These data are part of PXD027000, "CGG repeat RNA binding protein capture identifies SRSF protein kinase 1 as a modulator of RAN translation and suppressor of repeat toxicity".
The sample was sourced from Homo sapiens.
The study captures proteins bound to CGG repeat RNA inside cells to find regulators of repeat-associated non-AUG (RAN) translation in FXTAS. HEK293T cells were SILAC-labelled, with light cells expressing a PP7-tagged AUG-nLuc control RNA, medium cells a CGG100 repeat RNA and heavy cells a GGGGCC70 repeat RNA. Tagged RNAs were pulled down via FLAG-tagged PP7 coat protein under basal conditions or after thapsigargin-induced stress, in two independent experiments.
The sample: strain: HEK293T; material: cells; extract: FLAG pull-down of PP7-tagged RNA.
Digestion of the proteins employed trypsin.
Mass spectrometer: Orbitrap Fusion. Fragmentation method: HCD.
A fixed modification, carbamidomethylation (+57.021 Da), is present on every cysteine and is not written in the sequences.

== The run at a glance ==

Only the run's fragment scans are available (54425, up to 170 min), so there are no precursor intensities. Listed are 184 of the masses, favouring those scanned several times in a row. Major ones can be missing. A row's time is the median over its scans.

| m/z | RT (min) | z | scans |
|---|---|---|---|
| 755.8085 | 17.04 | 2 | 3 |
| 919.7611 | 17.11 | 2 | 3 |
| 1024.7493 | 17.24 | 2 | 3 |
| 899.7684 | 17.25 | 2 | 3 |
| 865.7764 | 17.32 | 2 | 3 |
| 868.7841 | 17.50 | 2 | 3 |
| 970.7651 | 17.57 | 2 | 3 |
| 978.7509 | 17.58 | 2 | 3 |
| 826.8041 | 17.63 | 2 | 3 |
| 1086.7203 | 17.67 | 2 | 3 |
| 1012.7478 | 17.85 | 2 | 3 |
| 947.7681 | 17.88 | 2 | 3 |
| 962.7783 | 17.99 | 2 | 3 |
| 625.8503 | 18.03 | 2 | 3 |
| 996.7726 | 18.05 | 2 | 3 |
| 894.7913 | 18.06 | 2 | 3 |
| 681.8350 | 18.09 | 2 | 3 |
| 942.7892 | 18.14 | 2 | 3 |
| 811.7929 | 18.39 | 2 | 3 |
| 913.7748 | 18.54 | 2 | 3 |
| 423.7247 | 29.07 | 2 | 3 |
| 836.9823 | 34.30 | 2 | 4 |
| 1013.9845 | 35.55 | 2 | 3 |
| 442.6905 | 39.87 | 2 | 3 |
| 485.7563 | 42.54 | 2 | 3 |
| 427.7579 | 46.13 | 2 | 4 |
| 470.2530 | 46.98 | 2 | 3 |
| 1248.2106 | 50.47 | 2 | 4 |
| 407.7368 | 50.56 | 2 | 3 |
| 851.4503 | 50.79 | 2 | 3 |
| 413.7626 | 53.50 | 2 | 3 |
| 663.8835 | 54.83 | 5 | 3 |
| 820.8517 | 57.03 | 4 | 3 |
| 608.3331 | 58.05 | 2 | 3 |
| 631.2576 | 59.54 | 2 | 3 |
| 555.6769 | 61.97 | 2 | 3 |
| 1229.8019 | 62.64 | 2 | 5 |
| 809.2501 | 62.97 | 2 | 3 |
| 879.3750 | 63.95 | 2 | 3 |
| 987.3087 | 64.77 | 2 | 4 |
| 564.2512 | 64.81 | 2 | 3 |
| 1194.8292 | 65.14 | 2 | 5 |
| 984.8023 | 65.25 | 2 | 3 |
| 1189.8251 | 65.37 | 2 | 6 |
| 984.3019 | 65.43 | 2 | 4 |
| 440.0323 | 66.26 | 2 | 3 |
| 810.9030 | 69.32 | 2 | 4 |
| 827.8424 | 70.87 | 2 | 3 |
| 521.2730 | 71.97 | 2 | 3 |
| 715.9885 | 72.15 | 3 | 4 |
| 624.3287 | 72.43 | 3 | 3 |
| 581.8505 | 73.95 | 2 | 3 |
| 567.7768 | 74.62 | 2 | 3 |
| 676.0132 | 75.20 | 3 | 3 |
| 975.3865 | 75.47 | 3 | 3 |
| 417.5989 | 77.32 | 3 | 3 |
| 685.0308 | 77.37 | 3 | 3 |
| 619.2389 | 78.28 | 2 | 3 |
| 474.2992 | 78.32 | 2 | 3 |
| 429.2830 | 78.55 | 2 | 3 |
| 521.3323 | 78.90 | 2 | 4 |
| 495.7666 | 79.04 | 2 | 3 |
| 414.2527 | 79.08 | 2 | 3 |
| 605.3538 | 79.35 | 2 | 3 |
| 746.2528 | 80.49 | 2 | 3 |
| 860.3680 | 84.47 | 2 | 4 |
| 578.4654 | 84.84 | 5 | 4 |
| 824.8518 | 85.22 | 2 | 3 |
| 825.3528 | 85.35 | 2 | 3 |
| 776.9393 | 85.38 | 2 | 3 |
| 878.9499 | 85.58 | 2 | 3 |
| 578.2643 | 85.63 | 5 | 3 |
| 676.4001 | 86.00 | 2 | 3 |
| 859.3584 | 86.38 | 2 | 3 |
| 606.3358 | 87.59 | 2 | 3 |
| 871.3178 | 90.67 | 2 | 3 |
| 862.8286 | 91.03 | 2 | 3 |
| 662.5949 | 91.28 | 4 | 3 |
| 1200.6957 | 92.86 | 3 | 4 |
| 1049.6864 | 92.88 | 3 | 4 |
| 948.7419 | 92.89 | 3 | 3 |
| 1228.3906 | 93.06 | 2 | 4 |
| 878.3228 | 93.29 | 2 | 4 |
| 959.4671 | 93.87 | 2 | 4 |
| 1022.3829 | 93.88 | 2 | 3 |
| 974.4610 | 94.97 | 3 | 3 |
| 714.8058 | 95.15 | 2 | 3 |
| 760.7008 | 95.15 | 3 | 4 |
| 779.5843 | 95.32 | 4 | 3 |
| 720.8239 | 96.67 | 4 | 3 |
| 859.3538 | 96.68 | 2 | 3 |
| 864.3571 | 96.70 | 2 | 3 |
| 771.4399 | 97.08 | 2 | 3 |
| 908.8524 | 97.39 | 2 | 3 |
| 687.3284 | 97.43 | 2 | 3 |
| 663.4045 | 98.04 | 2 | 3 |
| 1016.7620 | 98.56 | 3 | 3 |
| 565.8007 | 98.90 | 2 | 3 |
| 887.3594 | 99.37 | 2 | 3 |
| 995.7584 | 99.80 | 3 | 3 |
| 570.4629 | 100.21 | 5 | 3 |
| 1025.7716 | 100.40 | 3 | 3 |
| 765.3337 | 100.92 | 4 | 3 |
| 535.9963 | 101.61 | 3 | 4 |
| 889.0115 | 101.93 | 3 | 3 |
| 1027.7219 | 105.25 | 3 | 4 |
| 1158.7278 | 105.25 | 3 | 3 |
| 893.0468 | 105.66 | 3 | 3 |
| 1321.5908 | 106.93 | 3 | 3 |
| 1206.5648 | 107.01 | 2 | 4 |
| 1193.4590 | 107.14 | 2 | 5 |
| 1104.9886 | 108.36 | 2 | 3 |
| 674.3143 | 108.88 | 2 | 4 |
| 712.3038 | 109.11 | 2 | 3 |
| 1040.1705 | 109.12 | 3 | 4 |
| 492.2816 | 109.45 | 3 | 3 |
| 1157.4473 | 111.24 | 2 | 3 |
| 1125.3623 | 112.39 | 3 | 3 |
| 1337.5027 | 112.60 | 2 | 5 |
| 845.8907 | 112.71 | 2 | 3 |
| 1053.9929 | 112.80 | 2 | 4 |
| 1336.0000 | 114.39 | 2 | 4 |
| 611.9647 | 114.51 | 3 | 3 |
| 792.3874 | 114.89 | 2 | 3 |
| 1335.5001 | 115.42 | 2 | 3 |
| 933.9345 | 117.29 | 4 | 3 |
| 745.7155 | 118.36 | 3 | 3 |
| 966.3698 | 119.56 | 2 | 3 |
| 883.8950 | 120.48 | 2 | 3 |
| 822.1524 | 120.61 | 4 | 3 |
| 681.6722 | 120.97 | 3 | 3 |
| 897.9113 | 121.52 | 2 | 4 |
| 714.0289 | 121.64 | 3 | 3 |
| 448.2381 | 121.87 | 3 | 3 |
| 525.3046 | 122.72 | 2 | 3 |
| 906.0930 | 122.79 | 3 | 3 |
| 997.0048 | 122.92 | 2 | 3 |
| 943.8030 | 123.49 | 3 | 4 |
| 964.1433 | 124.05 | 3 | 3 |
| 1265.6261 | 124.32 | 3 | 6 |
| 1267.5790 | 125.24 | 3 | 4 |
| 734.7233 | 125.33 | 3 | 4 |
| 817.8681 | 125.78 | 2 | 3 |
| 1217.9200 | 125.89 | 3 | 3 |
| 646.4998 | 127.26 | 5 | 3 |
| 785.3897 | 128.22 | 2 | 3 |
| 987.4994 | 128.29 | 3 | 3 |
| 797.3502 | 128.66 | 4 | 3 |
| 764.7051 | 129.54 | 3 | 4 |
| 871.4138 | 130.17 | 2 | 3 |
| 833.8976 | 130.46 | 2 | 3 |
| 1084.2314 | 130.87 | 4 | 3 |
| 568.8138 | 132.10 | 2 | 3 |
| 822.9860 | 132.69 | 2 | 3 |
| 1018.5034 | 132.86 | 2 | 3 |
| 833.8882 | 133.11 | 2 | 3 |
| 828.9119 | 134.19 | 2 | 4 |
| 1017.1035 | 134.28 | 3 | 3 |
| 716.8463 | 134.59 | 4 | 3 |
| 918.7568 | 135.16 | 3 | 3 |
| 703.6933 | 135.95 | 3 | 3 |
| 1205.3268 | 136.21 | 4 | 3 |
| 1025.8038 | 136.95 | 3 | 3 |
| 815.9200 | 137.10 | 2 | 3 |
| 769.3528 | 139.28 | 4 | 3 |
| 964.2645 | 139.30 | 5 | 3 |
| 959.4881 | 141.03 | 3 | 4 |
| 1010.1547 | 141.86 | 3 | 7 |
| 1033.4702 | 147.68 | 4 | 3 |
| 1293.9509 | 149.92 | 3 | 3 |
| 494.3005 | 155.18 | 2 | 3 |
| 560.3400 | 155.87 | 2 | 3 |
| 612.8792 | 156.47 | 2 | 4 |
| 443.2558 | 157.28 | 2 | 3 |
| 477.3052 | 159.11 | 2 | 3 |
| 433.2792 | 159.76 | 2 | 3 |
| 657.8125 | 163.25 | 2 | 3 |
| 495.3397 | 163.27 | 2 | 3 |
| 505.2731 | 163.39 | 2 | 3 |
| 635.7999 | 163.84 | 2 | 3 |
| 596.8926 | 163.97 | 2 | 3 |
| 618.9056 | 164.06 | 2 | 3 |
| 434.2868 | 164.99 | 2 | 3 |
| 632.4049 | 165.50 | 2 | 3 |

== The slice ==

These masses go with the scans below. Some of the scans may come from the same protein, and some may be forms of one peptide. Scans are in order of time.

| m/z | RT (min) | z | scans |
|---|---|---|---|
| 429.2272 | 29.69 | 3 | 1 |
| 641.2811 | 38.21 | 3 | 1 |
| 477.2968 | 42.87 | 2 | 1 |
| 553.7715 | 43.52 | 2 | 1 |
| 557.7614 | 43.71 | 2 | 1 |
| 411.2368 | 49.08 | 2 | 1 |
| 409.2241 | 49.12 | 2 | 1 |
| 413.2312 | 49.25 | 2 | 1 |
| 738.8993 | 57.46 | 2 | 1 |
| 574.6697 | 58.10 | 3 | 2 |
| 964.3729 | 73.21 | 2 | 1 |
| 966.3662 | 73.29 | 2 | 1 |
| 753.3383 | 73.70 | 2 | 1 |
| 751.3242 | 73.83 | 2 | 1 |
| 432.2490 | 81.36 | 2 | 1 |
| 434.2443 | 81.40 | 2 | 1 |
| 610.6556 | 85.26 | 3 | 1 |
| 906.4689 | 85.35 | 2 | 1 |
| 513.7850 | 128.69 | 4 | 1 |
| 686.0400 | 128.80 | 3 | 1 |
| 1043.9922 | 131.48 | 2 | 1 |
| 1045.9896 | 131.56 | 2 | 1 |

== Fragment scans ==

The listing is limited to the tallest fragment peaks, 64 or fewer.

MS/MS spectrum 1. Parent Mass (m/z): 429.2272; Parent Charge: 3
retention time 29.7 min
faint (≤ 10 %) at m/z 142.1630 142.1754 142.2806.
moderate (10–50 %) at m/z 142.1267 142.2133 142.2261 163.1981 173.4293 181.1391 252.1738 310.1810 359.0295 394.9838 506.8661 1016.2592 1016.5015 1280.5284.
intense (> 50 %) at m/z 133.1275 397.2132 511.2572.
Putative peptide: HK(+4)EEDK(+4)NSER(+6)
Match probability: 98%
Also possible: none found
From: Bcl-2-associated transcription factor 1 (BCLAF1, Q9NYF8)
Fragment assignments: 511.2572 y4, 397.2132 y3, 181.1391 y1, 252.1738 b2-H2O, 310.1810 y2

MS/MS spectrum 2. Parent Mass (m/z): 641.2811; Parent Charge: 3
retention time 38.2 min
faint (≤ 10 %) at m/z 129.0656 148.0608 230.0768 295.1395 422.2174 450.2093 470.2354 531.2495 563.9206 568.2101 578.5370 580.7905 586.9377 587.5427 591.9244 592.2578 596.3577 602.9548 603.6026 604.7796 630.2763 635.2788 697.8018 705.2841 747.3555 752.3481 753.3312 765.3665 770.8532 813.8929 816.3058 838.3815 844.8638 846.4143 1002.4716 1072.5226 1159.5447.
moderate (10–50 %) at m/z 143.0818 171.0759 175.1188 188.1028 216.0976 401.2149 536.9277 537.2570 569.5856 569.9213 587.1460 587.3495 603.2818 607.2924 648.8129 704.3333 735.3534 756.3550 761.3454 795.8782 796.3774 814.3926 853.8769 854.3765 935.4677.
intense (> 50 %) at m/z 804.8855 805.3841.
Putative peptide: NTPSQHSHSIQHS(ph)PER
Match probability: 99%
Also possible: none found
From: Bcl-2-associated transcription factor 1 (BCLAF1, Q9NYF8)
Fragment assignments: 805.3841 y14-H3PO4++ M+1, 804.8855 y14-H3PO4++, 188.1028 a2, 854.3765 y14++ M+1, 569.9213 y14+++ M+1, 401.2149 y3, 569.5856 y14+++, 216.0976 b2, 853.8769 y14++, 607.2924 y5-H3PO4, 756.3550 y13-H3PO4++, 648.8129 y11-H3PO4++, 735.3534 y6-H3PO4, 935.4677 y8-H3PO4, 175.1188 y1, 697.8018 y11++, 470.2354 y4-H3PO4, 1072.5226 y9-H3PO4, 635.2788 parent-H2O+++, 844.8638 y14-H2O++, 568.2101 y4, 816.3058 y6-NH3, 295.1395 b3-H2O, 450.2093 internal-PSQH

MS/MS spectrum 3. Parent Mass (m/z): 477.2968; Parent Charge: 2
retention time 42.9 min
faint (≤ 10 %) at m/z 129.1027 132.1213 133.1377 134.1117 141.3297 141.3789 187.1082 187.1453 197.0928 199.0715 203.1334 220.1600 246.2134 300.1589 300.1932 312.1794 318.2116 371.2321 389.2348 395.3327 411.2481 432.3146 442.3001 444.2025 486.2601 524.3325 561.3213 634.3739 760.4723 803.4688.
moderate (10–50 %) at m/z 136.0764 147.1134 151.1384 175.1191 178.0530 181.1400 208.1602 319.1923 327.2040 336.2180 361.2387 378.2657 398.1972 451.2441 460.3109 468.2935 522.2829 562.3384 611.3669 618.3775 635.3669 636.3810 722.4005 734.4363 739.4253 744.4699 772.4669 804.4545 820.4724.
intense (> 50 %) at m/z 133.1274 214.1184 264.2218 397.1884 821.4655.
Putative peptide: K(+4)SVLADQGK(+4)
Match probability: 99%
Also possible: none found
From: Bcl-2-associated transcription factor 1 (BCLAF1, Q9NYF8)
Fragment assignments: 821.4655 y8, 133.1274 y1-H2O, 635.3669 y6, 522.2829 y5, 734.4363 y7, 336.2180 y3, 151.1384 y1, 451.2441 y4, 319.1923 y3-NH3, 618.3775 b6, 468.2935 parent-H2O++, 208.1602 y2, 300.1932 internal-SVL, 220.1600 b2, 134.1117 y1-NH3, 432.3146 b4, 203.1334 b2-NH3, 371.2321 internal-SVLA, 300.1589 internal-LAD

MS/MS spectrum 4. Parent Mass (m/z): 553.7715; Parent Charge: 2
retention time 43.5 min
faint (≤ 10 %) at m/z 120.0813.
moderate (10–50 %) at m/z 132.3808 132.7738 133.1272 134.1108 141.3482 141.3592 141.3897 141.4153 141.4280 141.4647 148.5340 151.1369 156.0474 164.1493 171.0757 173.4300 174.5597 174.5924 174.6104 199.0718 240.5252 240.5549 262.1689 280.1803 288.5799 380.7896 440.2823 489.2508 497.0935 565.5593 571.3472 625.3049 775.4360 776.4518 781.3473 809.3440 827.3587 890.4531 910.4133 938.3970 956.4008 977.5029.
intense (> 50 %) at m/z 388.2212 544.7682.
Putative peptide: ESDGFR(+6)EEK(+4)
Match probability: 99%
Also possible: none found
From: Bcl-2-associated transcription factor 1 (BCLAF1, Q9NYF8)
Fragment assignments: 544.7682 parent-H2O++, 388.2212 y6++, 775.4360 y6, 890.4531 y7, 956.4008 b8, 938.3970 b8-H2O, 151.1369 y1, 489.2508 y8++, 977.5029 y8, 134.1108 y1-NH3, 262.1689 y2-H2O, 809.3440 b7-H2O, 133.1272 y1-H2O, 827.3587 b7, 571.3472 y4, 280.1803 y2, 199.0718 b2-H2O, 120.0813 imm(F)

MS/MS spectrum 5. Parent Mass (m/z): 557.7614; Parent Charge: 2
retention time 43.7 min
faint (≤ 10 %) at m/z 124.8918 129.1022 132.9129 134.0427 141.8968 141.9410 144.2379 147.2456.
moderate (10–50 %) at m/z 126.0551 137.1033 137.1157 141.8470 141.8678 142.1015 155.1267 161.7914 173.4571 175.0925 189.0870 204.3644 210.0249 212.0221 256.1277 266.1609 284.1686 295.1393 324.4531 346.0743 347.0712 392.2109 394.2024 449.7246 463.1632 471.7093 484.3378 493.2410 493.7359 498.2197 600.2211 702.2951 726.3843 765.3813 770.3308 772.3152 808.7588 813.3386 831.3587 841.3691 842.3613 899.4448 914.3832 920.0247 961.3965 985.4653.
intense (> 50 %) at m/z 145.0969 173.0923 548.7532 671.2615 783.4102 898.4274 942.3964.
Relative to scan 4, this peptide measures about 7.98 Da heavier. Moved by the same mass, divided by the ion's charge: scan 4's y6 to 783.4102, y6++ to 392.2109, y7 to 898.4274, y8 to 985.4653, y8++ to 493.2410.
Putative peptide: ESDGFR(+10)EEK(+8)
Match probability: 99%
Also possible: none found
From: Bcl-2-associated transcription factor 1 (BCLAF1, Q9NYF8)
Fragment assignments: 548.7532 parent-H2O++, 783.4102 y6, 898.4274 y7, 942.3964 b8-H2O, 392.2109 y6++, 137.1157 y1-H2O, 493.2410 y8++, 155.1267 y1, 266.1609 y2-H2O, 813.3386 b7-H2O, 284.1686 y2, 189.0870 a2, 831.3587 b7, 449.7246 y7++, 726.3843 y5, 702.2951 b6, 985.4653 y8

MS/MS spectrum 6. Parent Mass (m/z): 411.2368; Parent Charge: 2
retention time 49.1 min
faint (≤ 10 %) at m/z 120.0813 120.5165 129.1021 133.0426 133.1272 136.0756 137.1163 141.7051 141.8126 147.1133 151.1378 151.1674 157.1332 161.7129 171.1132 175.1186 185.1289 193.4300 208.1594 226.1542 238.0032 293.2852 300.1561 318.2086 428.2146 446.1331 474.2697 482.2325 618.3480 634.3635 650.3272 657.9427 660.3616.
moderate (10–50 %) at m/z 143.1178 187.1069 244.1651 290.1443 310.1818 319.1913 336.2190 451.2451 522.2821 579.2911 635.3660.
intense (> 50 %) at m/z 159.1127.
Relative to scan 3, the neutral mass is about 132.12 Da lighter. Recurring here: that scan's y1, y2, y3, y4, y5 and y6.
Putative peptide: SVLADQGK(+4)
Match probability: 99%
Also possible: none found
From: Bcl-2-associated transcription factor 1 (BCLAF1, Q9NYF8)
Fragment assignments: 159.1127 a2, 635.3660 y6, 522.2821 y5, 187.1069 b2, 451.2451 y4, 319.1913 y3-NH3, 336.2190 y3, 208.1594 y2, 318.2086 y3-H2O, 133.1272 y1-H2O, 185.1289 internal-LA, 300.1561 internal-LAD, 157.1332 internal-LA-CO, 428.2146 internal-LADQ, 151.1378 y1

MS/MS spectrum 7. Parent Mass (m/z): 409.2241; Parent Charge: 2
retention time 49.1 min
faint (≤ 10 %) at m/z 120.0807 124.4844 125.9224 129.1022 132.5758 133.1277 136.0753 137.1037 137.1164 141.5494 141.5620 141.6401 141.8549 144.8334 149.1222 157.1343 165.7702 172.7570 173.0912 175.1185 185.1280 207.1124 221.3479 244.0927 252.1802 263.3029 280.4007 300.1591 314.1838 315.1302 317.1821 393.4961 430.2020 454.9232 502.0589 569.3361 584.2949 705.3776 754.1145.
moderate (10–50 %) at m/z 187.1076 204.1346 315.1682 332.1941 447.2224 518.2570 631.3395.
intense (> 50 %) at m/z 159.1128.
Against scan 6, this peptide measures about 4.03 Da lighter. Recurring here: that scan's b2. Shifted by that mass: scan 6's y2 to 204.1346, y3 to 332.1941, y4 to 447.2224, y5 to 518.2570, y6 to 631.3395.
Putative peptide: SVLADQGK
Match probability: 99%
Also possible: none found
From: Bcl-2-associated transcription factor 1 (BCLAF1, Q9NYF8)
Fragment assignments: 159.1128 a2, 631.3395 y6, 518.2570 y5, 447.2224 y4, 187.1076 b2, 315.1682 y3-NH3, 204.1346 y2, 332.1941 y3, 314.1838 y3-H2O, 129.1022 y1-H2O, 185.1280 internal-LA, 315.1302 internal-ADQ, 244.0927 internal-DQ, 157.1343 internal-LA-CO

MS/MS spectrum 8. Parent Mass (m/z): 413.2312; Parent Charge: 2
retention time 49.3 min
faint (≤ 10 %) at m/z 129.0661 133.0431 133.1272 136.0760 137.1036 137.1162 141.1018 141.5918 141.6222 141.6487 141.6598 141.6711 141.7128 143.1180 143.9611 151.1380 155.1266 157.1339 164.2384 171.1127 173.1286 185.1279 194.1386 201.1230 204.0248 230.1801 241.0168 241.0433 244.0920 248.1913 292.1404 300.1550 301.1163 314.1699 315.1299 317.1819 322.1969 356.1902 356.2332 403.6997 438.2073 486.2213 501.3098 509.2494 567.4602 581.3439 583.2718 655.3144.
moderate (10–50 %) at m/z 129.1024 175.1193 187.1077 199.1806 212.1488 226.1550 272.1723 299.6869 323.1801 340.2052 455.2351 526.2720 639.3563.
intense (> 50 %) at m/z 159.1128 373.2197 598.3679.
Relative to scan 7, this peptide measures about 8.01 Da heavier. The peaks in common include scan 7's b2. Shifted by that mass: scan 7's y2 to 212.1488, y3 to 340.2052, y4 to 455.2351, y5 to 526.2720, y6 to 639.3563.
Putative peptide: SVLADQGK(+8)
Match probability: 99%
Also possible: none found
From: Bcl-2-associated transcription factor 1 (BCLAF1, Q9NYF8)
Fragment assignments: 159.1128 a2, 639.3563 y6, 526.2720 y5, 187.1077 b2, 455.2351 y4, 323.1801 y3-NH3, 212.1488 y2, 340.2052 y3, 322.1969 y3-H2O, 137.1162 y1-H2O, 300.1550 internal-LAD, 438.2073 y4-NH3, 315.1299 internal-ADQ, 155.1266 y1, 301.1163 internal-DQG, 194.1386 y2-H2O, 509.2494 y5-NH3

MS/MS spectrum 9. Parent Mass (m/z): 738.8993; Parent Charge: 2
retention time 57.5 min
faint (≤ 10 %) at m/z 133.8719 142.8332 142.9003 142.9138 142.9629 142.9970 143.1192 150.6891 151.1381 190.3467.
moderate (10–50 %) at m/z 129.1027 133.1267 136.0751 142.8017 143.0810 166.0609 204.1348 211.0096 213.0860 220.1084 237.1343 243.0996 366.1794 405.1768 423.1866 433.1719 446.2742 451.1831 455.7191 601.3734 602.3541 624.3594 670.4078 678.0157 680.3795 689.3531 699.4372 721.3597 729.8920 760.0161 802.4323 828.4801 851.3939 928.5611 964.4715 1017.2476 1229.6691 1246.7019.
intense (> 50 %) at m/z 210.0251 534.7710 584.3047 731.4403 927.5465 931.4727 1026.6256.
Putative peptide: ETGYVVER(+6)PSTTK(+4)
Match probability: 99%
Also possible: none found
From: Bcl-2-associated transcription factor 1 (BCLAF1, Q9NYF8)
Fragment assignments: 927.5465 y8, 1026.6256 y9, 729.8920 parent-H2O++, 828.4801 y7, 1246.7019 y11, 136.0751 imm(Y), 423.1866 a4, 433.1719 b4-H2O, 451.1831 b4, 1229.6691 y11-NH3, 699.4372 y6, 213.0860 b2-H2O, 133.1267 y1-H2O, 151.1381 y1

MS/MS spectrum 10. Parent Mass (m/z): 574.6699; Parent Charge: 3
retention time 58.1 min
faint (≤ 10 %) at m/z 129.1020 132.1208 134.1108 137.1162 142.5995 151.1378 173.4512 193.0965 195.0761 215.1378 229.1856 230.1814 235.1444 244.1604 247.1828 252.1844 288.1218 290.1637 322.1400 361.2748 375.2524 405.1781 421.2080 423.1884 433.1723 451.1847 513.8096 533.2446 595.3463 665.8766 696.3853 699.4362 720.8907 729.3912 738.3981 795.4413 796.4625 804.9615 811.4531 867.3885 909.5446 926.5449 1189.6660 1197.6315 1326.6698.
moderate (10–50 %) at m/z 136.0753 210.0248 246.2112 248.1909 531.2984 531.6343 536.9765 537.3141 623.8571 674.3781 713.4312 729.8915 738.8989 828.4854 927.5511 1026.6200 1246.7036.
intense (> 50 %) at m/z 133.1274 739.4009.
Compared with scan 9, this peptide measures about 245.20 Da heavier. The peaks in common include that scan's y1, y6, y7, y8, y9 and y11. Moved by the same mass: that scan's b4 to 696.3853 (b6 here).
Putative peptide: LK(+4)ETGYVVER(+6)PSTTK(+4)
Match probability: 99%
Also possible: none found
From: Bcl-2-associated transcription factor 1 (BCLAF1, Q9NYF8)
Fragment assignments: 133.1274 y1-H2O, 739.4009 y13++ M+1, 927.5511 y8, 738.8989 y13++, 674.3781 y12++, 1026.6200 y9, 729.8915 y13-H2O++, 623.8571 y11++, 537.3141 y5, 828.4854 y7, 536.9765 y14+++, 136.0753 imm(Y), 246.2112 b2, 1246.7036 y11, 699.4362 y6, 804.9615 y14++, 595.3463 y10++, 375.2524 b3, 151.1378 y1, 322.1400 internal-TGY, 134.1108 y1-NH3, 252.1844 y2, 451.1847 internal-ETGY, 229.1856 b2-NH3, 665.8766 y12-NH3++, 421.2080 internal-TGYV, 811.4531 y7-NH3, 513.8096 y9++, 696.3853 b6, 1189.6660 y10, 909.5446 y8-H2O, 795.4413 b7

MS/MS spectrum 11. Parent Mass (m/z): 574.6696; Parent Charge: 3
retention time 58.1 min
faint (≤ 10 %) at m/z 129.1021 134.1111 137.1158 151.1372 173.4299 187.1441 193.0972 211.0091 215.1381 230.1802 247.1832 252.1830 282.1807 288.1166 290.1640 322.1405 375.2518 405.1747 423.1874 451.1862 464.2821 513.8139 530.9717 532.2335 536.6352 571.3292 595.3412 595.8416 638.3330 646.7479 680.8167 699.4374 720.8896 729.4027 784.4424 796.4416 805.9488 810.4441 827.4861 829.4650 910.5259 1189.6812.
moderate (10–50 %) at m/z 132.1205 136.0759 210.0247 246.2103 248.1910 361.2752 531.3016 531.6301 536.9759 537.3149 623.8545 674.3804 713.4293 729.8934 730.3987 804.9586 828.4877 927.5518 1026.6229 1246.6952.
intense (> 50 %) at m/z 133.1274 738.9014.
Same precursor as scan 10 and at about the same time. Shared peaks include scan 10's y10, y10++, y11, y11++, y12++, y13++, y14++ and y14+++.
Putative peptide: LK(+4)ETGYVVER(+6)PSTTK(+4)
Match probability: 99%
Also possible: none found
From: Bcl-2-associated transcription factor 1 (BCLAF1, Q9NYF8)
Fragment assignments: 133.1274 y1-H2O, 738.9014 y13++, 927.5518 y8, 674.3804 y12++, 537.3149 y5, 1026.6229 y9, 730.3987 y13-NH3++, 729.8934 y13-H2O++, 136.0759 imm(Y), 828.4877 y7, 623.8545 y11++, 1246.6952 y11, 804.9586 y14++, 536.9759 y14+++, 246.2103 b2, 151.1372 y1, 595.8416 y10++ M+1, 322.1405 internal-TGY, 699.4374 y6, 513.8139 y9++, 595.3412 y10++, 464.2821 y8++, 375.2518 b3, 288.1166 internal-ETG, 1189.6812 y10, 796.4416 y14-NH3++, 134.1111 y1-NH3, 910.5259 y8-NH3, 252.1830 y2

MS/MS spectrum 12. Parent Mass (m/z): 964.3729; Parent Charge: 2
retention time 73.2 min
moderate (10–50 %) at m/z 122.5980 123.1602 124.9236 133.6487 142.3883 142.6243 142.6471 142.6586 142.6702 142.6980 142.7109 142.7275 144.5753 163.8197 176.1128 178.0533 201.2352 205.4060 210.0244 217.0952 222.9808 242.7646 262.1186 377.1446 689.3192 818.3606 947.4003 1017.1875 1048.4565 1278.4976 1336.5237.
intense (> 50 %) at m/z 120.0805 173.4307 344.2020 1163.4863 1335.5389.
Putative peptide: FNDSEGDDTEETEDYR(+6)
Match probability: 99%
Also possible: none found
From: Bcl-2-associated transcription factor 1 (BCLAF1, Q9NYF8)
Fragment assignments: 1335.5389 y11, 344.2020 y2, 120.0805 imm(F), 1163.4863 y9, 818.3606 y6, 689.3192 y5, 947.4003 y7, 1048.4565 y8, 1278.4976 y10, 377.1446 b3, 262.1186 b2

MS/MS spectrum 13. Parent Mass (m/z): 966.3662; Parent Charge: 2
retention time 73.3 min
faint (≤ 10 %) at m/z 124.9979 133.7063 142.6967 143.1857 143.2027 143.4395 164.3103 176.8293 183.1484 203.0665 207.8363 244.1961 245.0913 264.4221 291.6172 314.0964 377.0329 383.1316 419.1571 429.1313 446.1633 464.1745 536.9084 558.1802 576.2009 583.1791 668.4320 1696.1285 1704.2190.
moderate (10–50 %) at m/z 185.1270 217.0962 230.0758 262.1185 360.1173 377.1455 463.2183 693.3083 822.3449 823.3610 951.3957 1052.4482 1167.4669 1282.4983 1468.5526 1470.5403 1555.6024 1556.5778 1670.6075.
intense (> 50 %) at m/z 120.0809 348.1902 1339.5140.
Compared with scan 12, this peptide measures about 3.99 Da heavier. Shared peaks include scan 12's b2 and b3. Moved by the same mass: that scan's y2 to 348.1902, y5 to 693.3083, y6 to 822.3449, y7 to 951.3957, y8 to 1052.4482.
Putative peptide: FNDSEGDDTEETEDYR(+10)
Match probability: 99%
Also possible: none found
From: Bcl-2-associated transcription factor 1 (BCLAF1, Q9NYF8)
Fragment assignments: 348.1902 y2, 1339.5140 y11, 120.0809 imm(F), 693.3083 y5, 1052.4482 y8, 377.1455 b3, 262.1185 b2, 1167.4669 y9, 822.3449 y6, 951.3957 y7, 1555.6024 y13, 463.2183 y3, 1468.5526 y12, 1282.4983 y10, 360.1173 b3-NH3, 1670.6075 y14, 230.0758 internal-ND, 185.1270 y1, 203.0665 internal-DS, 446.1633 b4-H2O, 576.2009 b5-NH3, 464.1745 b4, 245.0913 b2-NH3

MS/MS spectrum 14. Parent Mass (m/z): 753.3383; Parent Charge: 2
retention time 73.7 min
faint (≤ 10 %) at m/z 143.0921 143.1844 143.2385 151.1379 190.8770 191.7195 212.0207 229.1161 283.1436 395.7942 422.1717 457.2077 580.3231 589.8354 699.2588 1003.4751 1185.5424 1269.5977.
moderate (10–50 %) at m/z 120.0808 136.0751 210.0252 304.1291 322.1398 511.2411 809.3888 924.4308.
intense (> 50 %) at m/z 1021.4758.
Putative peptide: SSFYPDGGDQETAK(+4)
Match probability: 90%
Also possible: none found
From: Bcl-2-associated transcription factor 1 (BCLAF1, Q9NYF8)
Fragment assignments: 1021.4758 y10, 304.1291 b3-H2O, 120.0808 imm(F), 809.3888 y8, 511.2411 y10++, 136.0751 imm(Y), 322.1398 b3, 580.3231 y5, 151.1379 y1

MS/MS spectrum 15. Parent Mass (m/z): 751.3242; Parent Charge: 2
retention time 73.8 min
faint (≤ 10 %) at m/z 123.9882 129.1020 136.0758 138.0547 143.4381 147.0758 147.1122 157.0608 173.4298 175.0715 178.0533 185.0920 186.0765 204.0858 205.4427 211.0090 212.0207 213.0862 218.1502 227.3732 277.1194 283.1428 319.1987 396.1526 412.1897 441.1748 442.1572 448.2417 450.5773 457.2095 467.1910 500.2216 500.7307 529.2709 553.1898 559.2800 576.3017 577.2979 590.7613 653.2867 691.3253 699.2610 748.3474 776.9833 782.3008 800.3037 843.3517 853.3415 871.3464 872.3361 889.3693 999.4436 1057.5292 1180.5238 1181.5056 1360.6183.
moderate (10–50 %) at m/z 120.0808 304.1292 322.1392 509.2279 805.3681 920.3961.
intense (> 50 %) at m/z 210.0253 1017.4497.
Compared with scan 14, this peptide measures about 4.03 Da lighter. Recurring here: that scan's b3. Moved by the same mass, divided by the ion's charge: that scan's y1 to 147.1122, y5 to 576.3017, y8 to 805.3681, y10 to 1017.4497, y10++ to 509.2279.
Putative peptide: SSFYPDGGDQETAK
Match probability: 99%
Also possible: none found
From: Bcl-2-associated transcription factor 1 (BCLAF1, Q9NYF8)
Fragment assignments: 1017.4497 y10, 304.1292 b3-H2O, 120.0808 imm(F), 805.3681 y8, 509.2279 y10++, 920.3961 y9, 322.1392 b3, 136.0758 imm(Y), 999.4436 y10-H2O, 576.3017 y5, 442.1572 internal-PDGGD, 590.7613 y11++, 129.1020 y1-H2O, 319.1987 y3, 500.2216 y10-H2O++, 213.0862 internal-PD, 448.2417 y4, 748.3474 y7, 691.3253 y6, 147.0758 a2, 185.0920 internal-PD-CO, 467.1910 b4-H2O, 218.1502 y2, 157.0608 b2-H2O, 147.1122 y1, 175.0715 b2

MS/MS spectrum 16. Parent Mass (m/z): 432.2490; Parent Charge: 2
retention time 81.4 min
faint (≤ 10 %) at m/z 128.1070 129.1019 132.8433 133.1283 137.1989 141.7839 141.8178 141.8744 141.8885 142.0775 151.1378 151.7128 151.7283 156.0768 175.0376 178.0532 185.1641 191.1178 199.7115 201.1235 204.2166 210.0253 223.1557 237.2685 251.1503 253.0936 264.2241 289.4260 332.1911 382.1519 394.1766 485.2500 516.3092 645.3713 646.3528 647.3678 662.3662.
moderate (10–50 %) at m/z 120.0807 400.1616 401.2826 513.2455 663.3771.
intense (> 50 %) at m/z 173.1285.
Putative peptide: SIFDHIK(+4)
Match probability: 99%
Also possible: none found
From: Bcl-2-associated transcription factor 1 (BCLAF1, Q9NYF8)
Fragment assignments: 173.1285 a2, 400.1616 internal-FDH, 663.3771 y5, 120.0807 imm(F), 513.2455 internal-IFDH, 401.2826 y3, 646.3528 y5-NH3, 251.1503 internal-HI, 645.3713 y5-H2O, 201.1235 b2, 253.0936 internal-DH, 516.3092 y4, 223.1557 internal-HI-CO, 264.2241 y2, 151.1378 y1, 332.1911 y5++, 133.1283 y1-H2O

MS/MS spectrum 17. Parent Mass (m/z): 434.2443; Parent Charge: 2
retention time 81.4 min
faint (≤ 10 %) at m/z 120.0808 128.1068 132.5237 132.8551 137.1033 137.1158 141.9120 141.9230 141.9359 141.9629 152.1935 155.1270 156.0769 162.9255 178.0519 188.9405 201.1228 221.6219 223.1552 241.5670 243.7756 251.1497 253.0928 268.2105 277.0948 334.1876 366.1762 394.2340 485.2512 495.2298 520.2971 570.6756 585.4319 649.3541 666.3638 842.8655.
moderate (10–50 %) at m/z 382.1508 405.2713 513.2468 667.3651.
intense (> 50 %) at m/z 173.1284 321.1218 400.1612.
Against scan 16, the neutral mass is about 3.99 Da heavier. Recurring here: that scan's b2. Moved by the same mass: scan 16's y1 to 155.1270, y2 to 268.2105, y3 to 405.2713, y4 to 520.2971, y5 to 667.3651.
Putative peptide: SIFDHIK(+8)
Match probability: 99%
Also possible: none found
From: Bcl-2-associated transcription factor 1 (BCLAF1, Q9NYF8)
Fragment assignments: 173.1284 a2, 400.1612 internal-FDH, 667.3651 y5, 405.2713 y3, 513.2468 internal-IFDH, 120.0808 imm(F), 520.2971 y4, 251.1497 internal-HI, 201.1228 b2, 223.1552 internal-HI-CO, 253.0928 internal-DH, 649.3541 y5-H2O, 268.2105 y2, 366.1762 internal-DHI, 155.1270 y1, 137.1158 y1-H2O, 334.1876 y5++

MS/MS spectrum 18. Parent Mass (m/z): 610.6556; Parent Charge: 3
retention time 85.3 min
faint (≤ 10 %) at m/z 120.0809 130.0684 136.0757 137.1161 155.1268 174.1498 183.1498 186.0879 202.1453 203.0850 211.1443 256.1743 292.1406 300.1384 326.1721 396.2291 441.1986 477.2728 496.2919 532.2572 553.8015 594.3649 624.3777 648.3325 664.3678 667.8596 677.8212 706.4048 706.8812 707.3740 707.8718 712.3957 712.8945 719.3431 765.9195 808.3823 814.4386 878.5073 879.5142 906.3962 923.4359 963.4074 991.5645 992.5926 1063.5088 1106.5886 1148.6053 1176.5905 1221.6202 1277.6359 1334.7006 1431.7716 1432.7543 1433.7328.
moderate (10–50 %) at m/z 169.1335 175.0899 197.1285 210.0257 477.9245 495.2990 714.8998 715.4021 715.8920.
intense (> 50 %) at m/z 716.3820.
Putative peptide: MAPVPLDDSNR(+10)PASLTK(+8)
Match probability: 99%
Also possible: none found
From: Bcl-2-associated transcription factor 1 (BCLAF1, Q9NYF8)
Fragment assignments: 716.3820 y13++, 169.1335 internal-PV-CO, 175.0899 a2, 197.1285 internal-PV, 1221.6202 y11, 707.8718 y13-NH3++, 707.3740 y13-H2O++, 814.4386 y15++, 667.8596 y12++, 183.1498 internal-PL-CO, 1431.7716 y13, 203.0850 b2, 256.1743 y2, 765.9195 y14++, 496.2919 y9++, 991.5645 y9, 441.1986 internal-PLDD, 326.1721 internal-PLD, 155.1268 y1, 300.1384 b3, 211.1443 internal-PL, 1106.5886 y10, 1334.7006 y12, 624.3777 y6, 137.1161 y1-H2O, 553.8015 y10++

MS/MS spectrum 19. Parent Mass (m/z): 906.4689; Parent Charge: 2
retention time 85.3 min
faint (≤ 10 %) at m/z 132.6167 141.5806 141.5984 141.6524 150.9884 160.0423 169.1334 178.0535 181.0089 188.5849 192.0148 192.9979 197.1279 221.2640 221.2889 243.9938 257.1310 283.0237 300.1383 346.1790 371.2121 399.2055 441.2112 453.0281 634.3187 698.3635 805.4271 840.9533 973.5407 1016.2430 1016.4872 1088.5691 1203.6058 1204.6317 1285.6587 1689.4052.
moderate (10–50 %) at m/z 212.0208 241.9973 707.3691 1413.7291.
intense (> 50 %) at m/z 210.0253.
Relative to scan 18, the neutral mass is about 18.02 Da lighter. The peaks in common include that scan's b3. Moved by the same mass, divided by the ion's charge: scan 18's y9 to 973.5407, y10 to 1088.5691, y11 to 1203.6058, y13 to 1413.7291, y13++ to 707.3691.
Putative peptide: MAPVPLDDSNRPASLTK
Match probability: 90%
Also possible: none found
From: Bcl-2-associated transcription factor 1 (BCLAF1, Q9NYF8)
Fragment assignments: 707.3691 y13++, 1413.7291 y13, 805.4271 y15++, 300.1383 b3, 1088.5691 y10, 371.2121 a4, 1203.6058 y11, 973.5407 y9, 399.2055 b4, 840.9533 y16++, 698.3635 y13-H2O++

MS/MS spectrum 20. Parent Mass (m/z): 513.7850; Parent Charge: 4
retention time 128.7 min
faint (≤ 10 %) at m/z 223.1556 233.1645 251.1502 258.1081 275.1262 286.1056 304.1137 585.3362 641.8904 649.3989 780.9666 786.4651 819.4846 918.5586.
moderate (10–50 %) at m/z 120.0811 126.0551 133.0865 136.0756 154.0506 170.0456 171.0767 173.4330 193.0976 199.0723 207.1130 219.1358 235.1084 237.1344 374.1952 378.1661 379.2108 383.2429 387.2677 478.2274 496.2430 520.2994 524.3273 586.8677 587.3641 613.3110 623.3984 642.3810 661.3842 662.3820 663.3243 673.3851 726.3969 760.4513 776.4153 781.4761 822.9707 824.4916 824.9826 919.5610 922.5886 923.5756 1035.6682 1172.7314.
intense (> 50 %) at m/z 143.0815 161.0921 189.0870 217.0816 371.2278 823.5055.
Putative peptide: STSESFIQHIVSLVHHVK(+4)
Match probability: 99%
Also possible: none found
From: Bcl-2-associated transcription factor 1 (BCLAF1, Q9NYF8)
Fragment assignments: 189.0870 b2, 161.0921 a2, 823.5055 y7, 171.0767 b2-H2O, 824.4916 y14++, 922.5886 y8, 524.3273 y4, 587.3641 y10++ M+1, 120.0811 imm(F), 642.3810 y11-NH3++, 586.8677 y10++, 1035.6682 y9, 387.2677 y3, 1172.7314 y10, 374.1952 internal-VHH, 379.2108 internal-IQH, 623.3984 y5, 286.1056 internal-SES-H2O, 258.1081 b3-H2O, 780.9666 y13++, 304.1137 internal-SES, 641.8904 y11-H2O++

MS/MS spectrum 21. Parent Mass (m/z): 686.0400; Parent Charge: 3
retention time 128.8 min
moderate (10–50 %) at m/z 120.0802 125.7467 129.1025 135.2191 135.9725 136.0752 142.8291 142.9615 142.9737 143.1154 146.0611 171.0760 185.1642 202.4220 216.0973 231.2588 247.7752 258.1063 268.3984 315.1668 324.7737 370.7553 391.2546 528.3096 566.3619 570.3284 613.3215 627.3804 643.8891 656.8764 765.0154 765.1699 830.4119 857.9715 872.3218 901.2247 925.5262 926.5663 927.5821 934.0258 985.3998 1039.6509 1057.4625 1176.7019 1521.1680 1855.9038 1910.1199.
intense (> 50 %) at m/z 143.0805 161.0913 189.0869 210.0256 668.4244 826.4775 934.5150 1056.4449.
Relative to scan 20, the neutral mass is about 3.99 Da heavier. Shared peaks include that scan's b2. Shifted by that mass: that scan's y3 to 391.2546, y4 to 528.3096, y5 to 627.3804, y8 to 926.5663, y9 to 1039.6509.
Putative peptide: STSESFIQHIVSLVHHVK(+8)
Match probability: 90%
Also possible: none found
From: Bcl-2-associated transcription factor 1 (BCLAF1, Q9NYF8)
Fragment assignments: 189.0869 b2, 934.5150 y16++, 826.4775 y14++, 161.0913 a2, 1176.7019 y10, 926.5663 y8, 171.0760 b2-H2O, 258.1063 b3-H2O, 1039.6509 y9, 528.3096 y4, 120.0802 imm(F), 391.2546 y3, 643.8891 y11-H2O++, 627.3804 y5

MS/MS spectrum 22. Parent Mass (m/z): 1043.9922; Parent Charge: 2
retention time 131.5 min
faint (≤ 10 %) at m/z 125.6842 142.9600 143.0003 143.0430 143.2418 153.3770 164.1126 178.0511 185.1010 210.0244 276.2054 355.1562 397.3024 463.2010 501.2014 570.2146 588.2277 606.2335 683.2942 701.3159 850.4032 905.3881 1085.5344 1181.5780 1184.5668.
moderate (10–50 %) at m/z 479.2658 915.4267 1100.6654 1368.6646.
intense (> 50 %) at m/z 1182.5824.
Putative peptide: SSATSGDIWPGLSAYDNSPR(+6)
Match probability: 90%
Also possible: none found
From: Bcl-2-associated transcription factor 1 (BCLAF1, Q9NYF8)
Fragment assignments: 1182.5824 y11, 1368.6646 y12, 915.4267 y8, 479.2658 y4, 588.2277 b7-H2O, 905.3881 b9, 1085.5344 y10, 606.2335 b7, 701.3159 b8-H2O, 164.1126 y1-NH3

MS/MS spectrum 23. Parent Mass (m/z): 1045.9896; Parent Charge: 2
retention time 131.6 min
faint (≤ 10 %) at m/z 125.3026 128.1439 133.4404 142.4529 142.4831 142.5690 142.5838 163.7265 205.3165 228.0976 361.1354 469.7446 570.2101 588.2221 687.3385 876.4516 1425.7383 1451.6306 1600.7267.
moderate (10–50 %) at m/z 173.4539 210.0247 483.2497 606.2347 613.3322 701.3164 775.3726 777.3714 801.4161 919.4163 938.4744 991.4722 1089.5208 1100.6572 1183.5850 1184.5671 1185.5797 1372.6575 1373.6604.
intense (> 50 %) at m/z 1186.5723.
Relative to scan 22, this peptide measures about 3.99 Da heavier. Recurring here: that scan's b7. Shifted by that mass: scan 22's y4 to 483.2497, y8 to 919.4163, y10 to 1089.5208, y11 to 1186.5723, y12 to 1372.6575.
Putative peptide: SSATSGDIWPGLSAYDNSPR(+10)
Match probability: 90%
Also possible: none found
From: Bcl-2-associated transcription factor 1 (BCLAF1, Q9NYF8)
Fragment assignments: 1186.5723 y11, 1373.6604 y12 M+1, 1372.6575 y12, 606.2347 b7, 919.4163 y8, 483.2497 y4, 701.3164 b8-H2O, 1089.5208 y10, 361.1354 internal-TSGD, 228.0976 b3-H2O, 588.2221 b7-H2O

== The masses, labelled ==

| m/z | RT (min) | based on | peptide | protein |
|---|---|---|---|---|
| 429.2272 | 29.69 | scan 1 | HK(+4)EEDK(+4)NSER(+6) | BCLAF1 |
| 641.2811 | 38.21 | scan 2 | NTPSQHSHSIQHS(ph)PER | BCLAF1 |
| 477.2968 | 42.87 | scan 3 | K(+4)SVLADQGK(+4) | BCLAF1 |
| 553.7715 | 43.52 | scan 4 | ESDGFR(+6)EEK(+4) | BCLAF1 |
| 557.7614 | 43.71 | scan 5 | ESDGFR(+10)EEK(+8) | BCLAF1 |
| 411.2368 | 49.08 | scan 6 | SVLADQGK(+4) | BCLAF1 |
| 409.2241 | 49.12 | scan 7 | SVLADQGK | BCLAF1 |
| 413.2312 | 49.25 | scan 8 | SVLADQGK(+8) | BCLAF1 |
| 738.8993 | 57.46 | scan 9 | ETGYVVER(+6)PSTTK(+4) | BCLAF1 |
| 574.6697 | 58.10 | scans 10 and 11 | LK(+4)ETGYVVER(+6)PSTTK(+4) | BCLAF1 |
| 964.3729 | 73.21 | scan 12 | FNDSEGDDTEETEDYR(+6) | BCLAF1 |
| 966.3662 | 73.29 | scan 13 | FNDSEGDDTEETEDYR(+10) | BCLAF1 |
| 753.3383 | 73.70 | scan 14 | SSFYPDGGDQETAK(+4) | BCLAF1 |
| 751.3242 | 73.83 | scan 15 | SSFYPDGGDQETAK | BCLAF1 |
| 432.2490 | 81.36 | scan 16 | SIFDHIK(+4) | BCLAF1 |
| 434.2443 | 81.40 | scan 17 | SIFDHIK(+8) | BCLAF1 |
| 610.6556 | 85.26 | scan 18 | MAPVPLDDSNR(+10)PASLTK(+8) | BCLAF1 |
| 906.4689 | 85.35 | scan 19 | MAPVPLDDSNRPASLTK | BCLAF1 |
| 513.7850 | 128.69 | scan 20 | STSESFIQHIVSLVHHVK(+4) | BCLAF1 |
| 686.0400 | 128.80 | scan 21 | STSESFIQHIVSLVHHVK(+8) | BCLAF1 |
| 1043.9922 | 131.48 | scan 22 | SSATSGDIWPGLSAYDNSPR(+6) | BCLAF1 |
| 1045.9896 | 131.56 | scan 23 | SSATSGDIWPGLSAYDNSPR(+10) | BCLAF1 |

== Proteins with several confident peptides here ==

- Scans 1, 2, 3, 4, 5, 6, 7, 8, 9, 10, 11, 12, 13, 14, 15, 16, 17, 18, 19, 20, 21, 22 and 23: 13 peptides of Bcl-2-associated transcription factor 1 (BCLAF1, Q9NYF8). These scans cover residues 205-224, 256-271, 319-332, 394-409, 413-421, 449-457, 461-475, 478-487, 551-567, 587-593 and 600-617 of its 920 residues.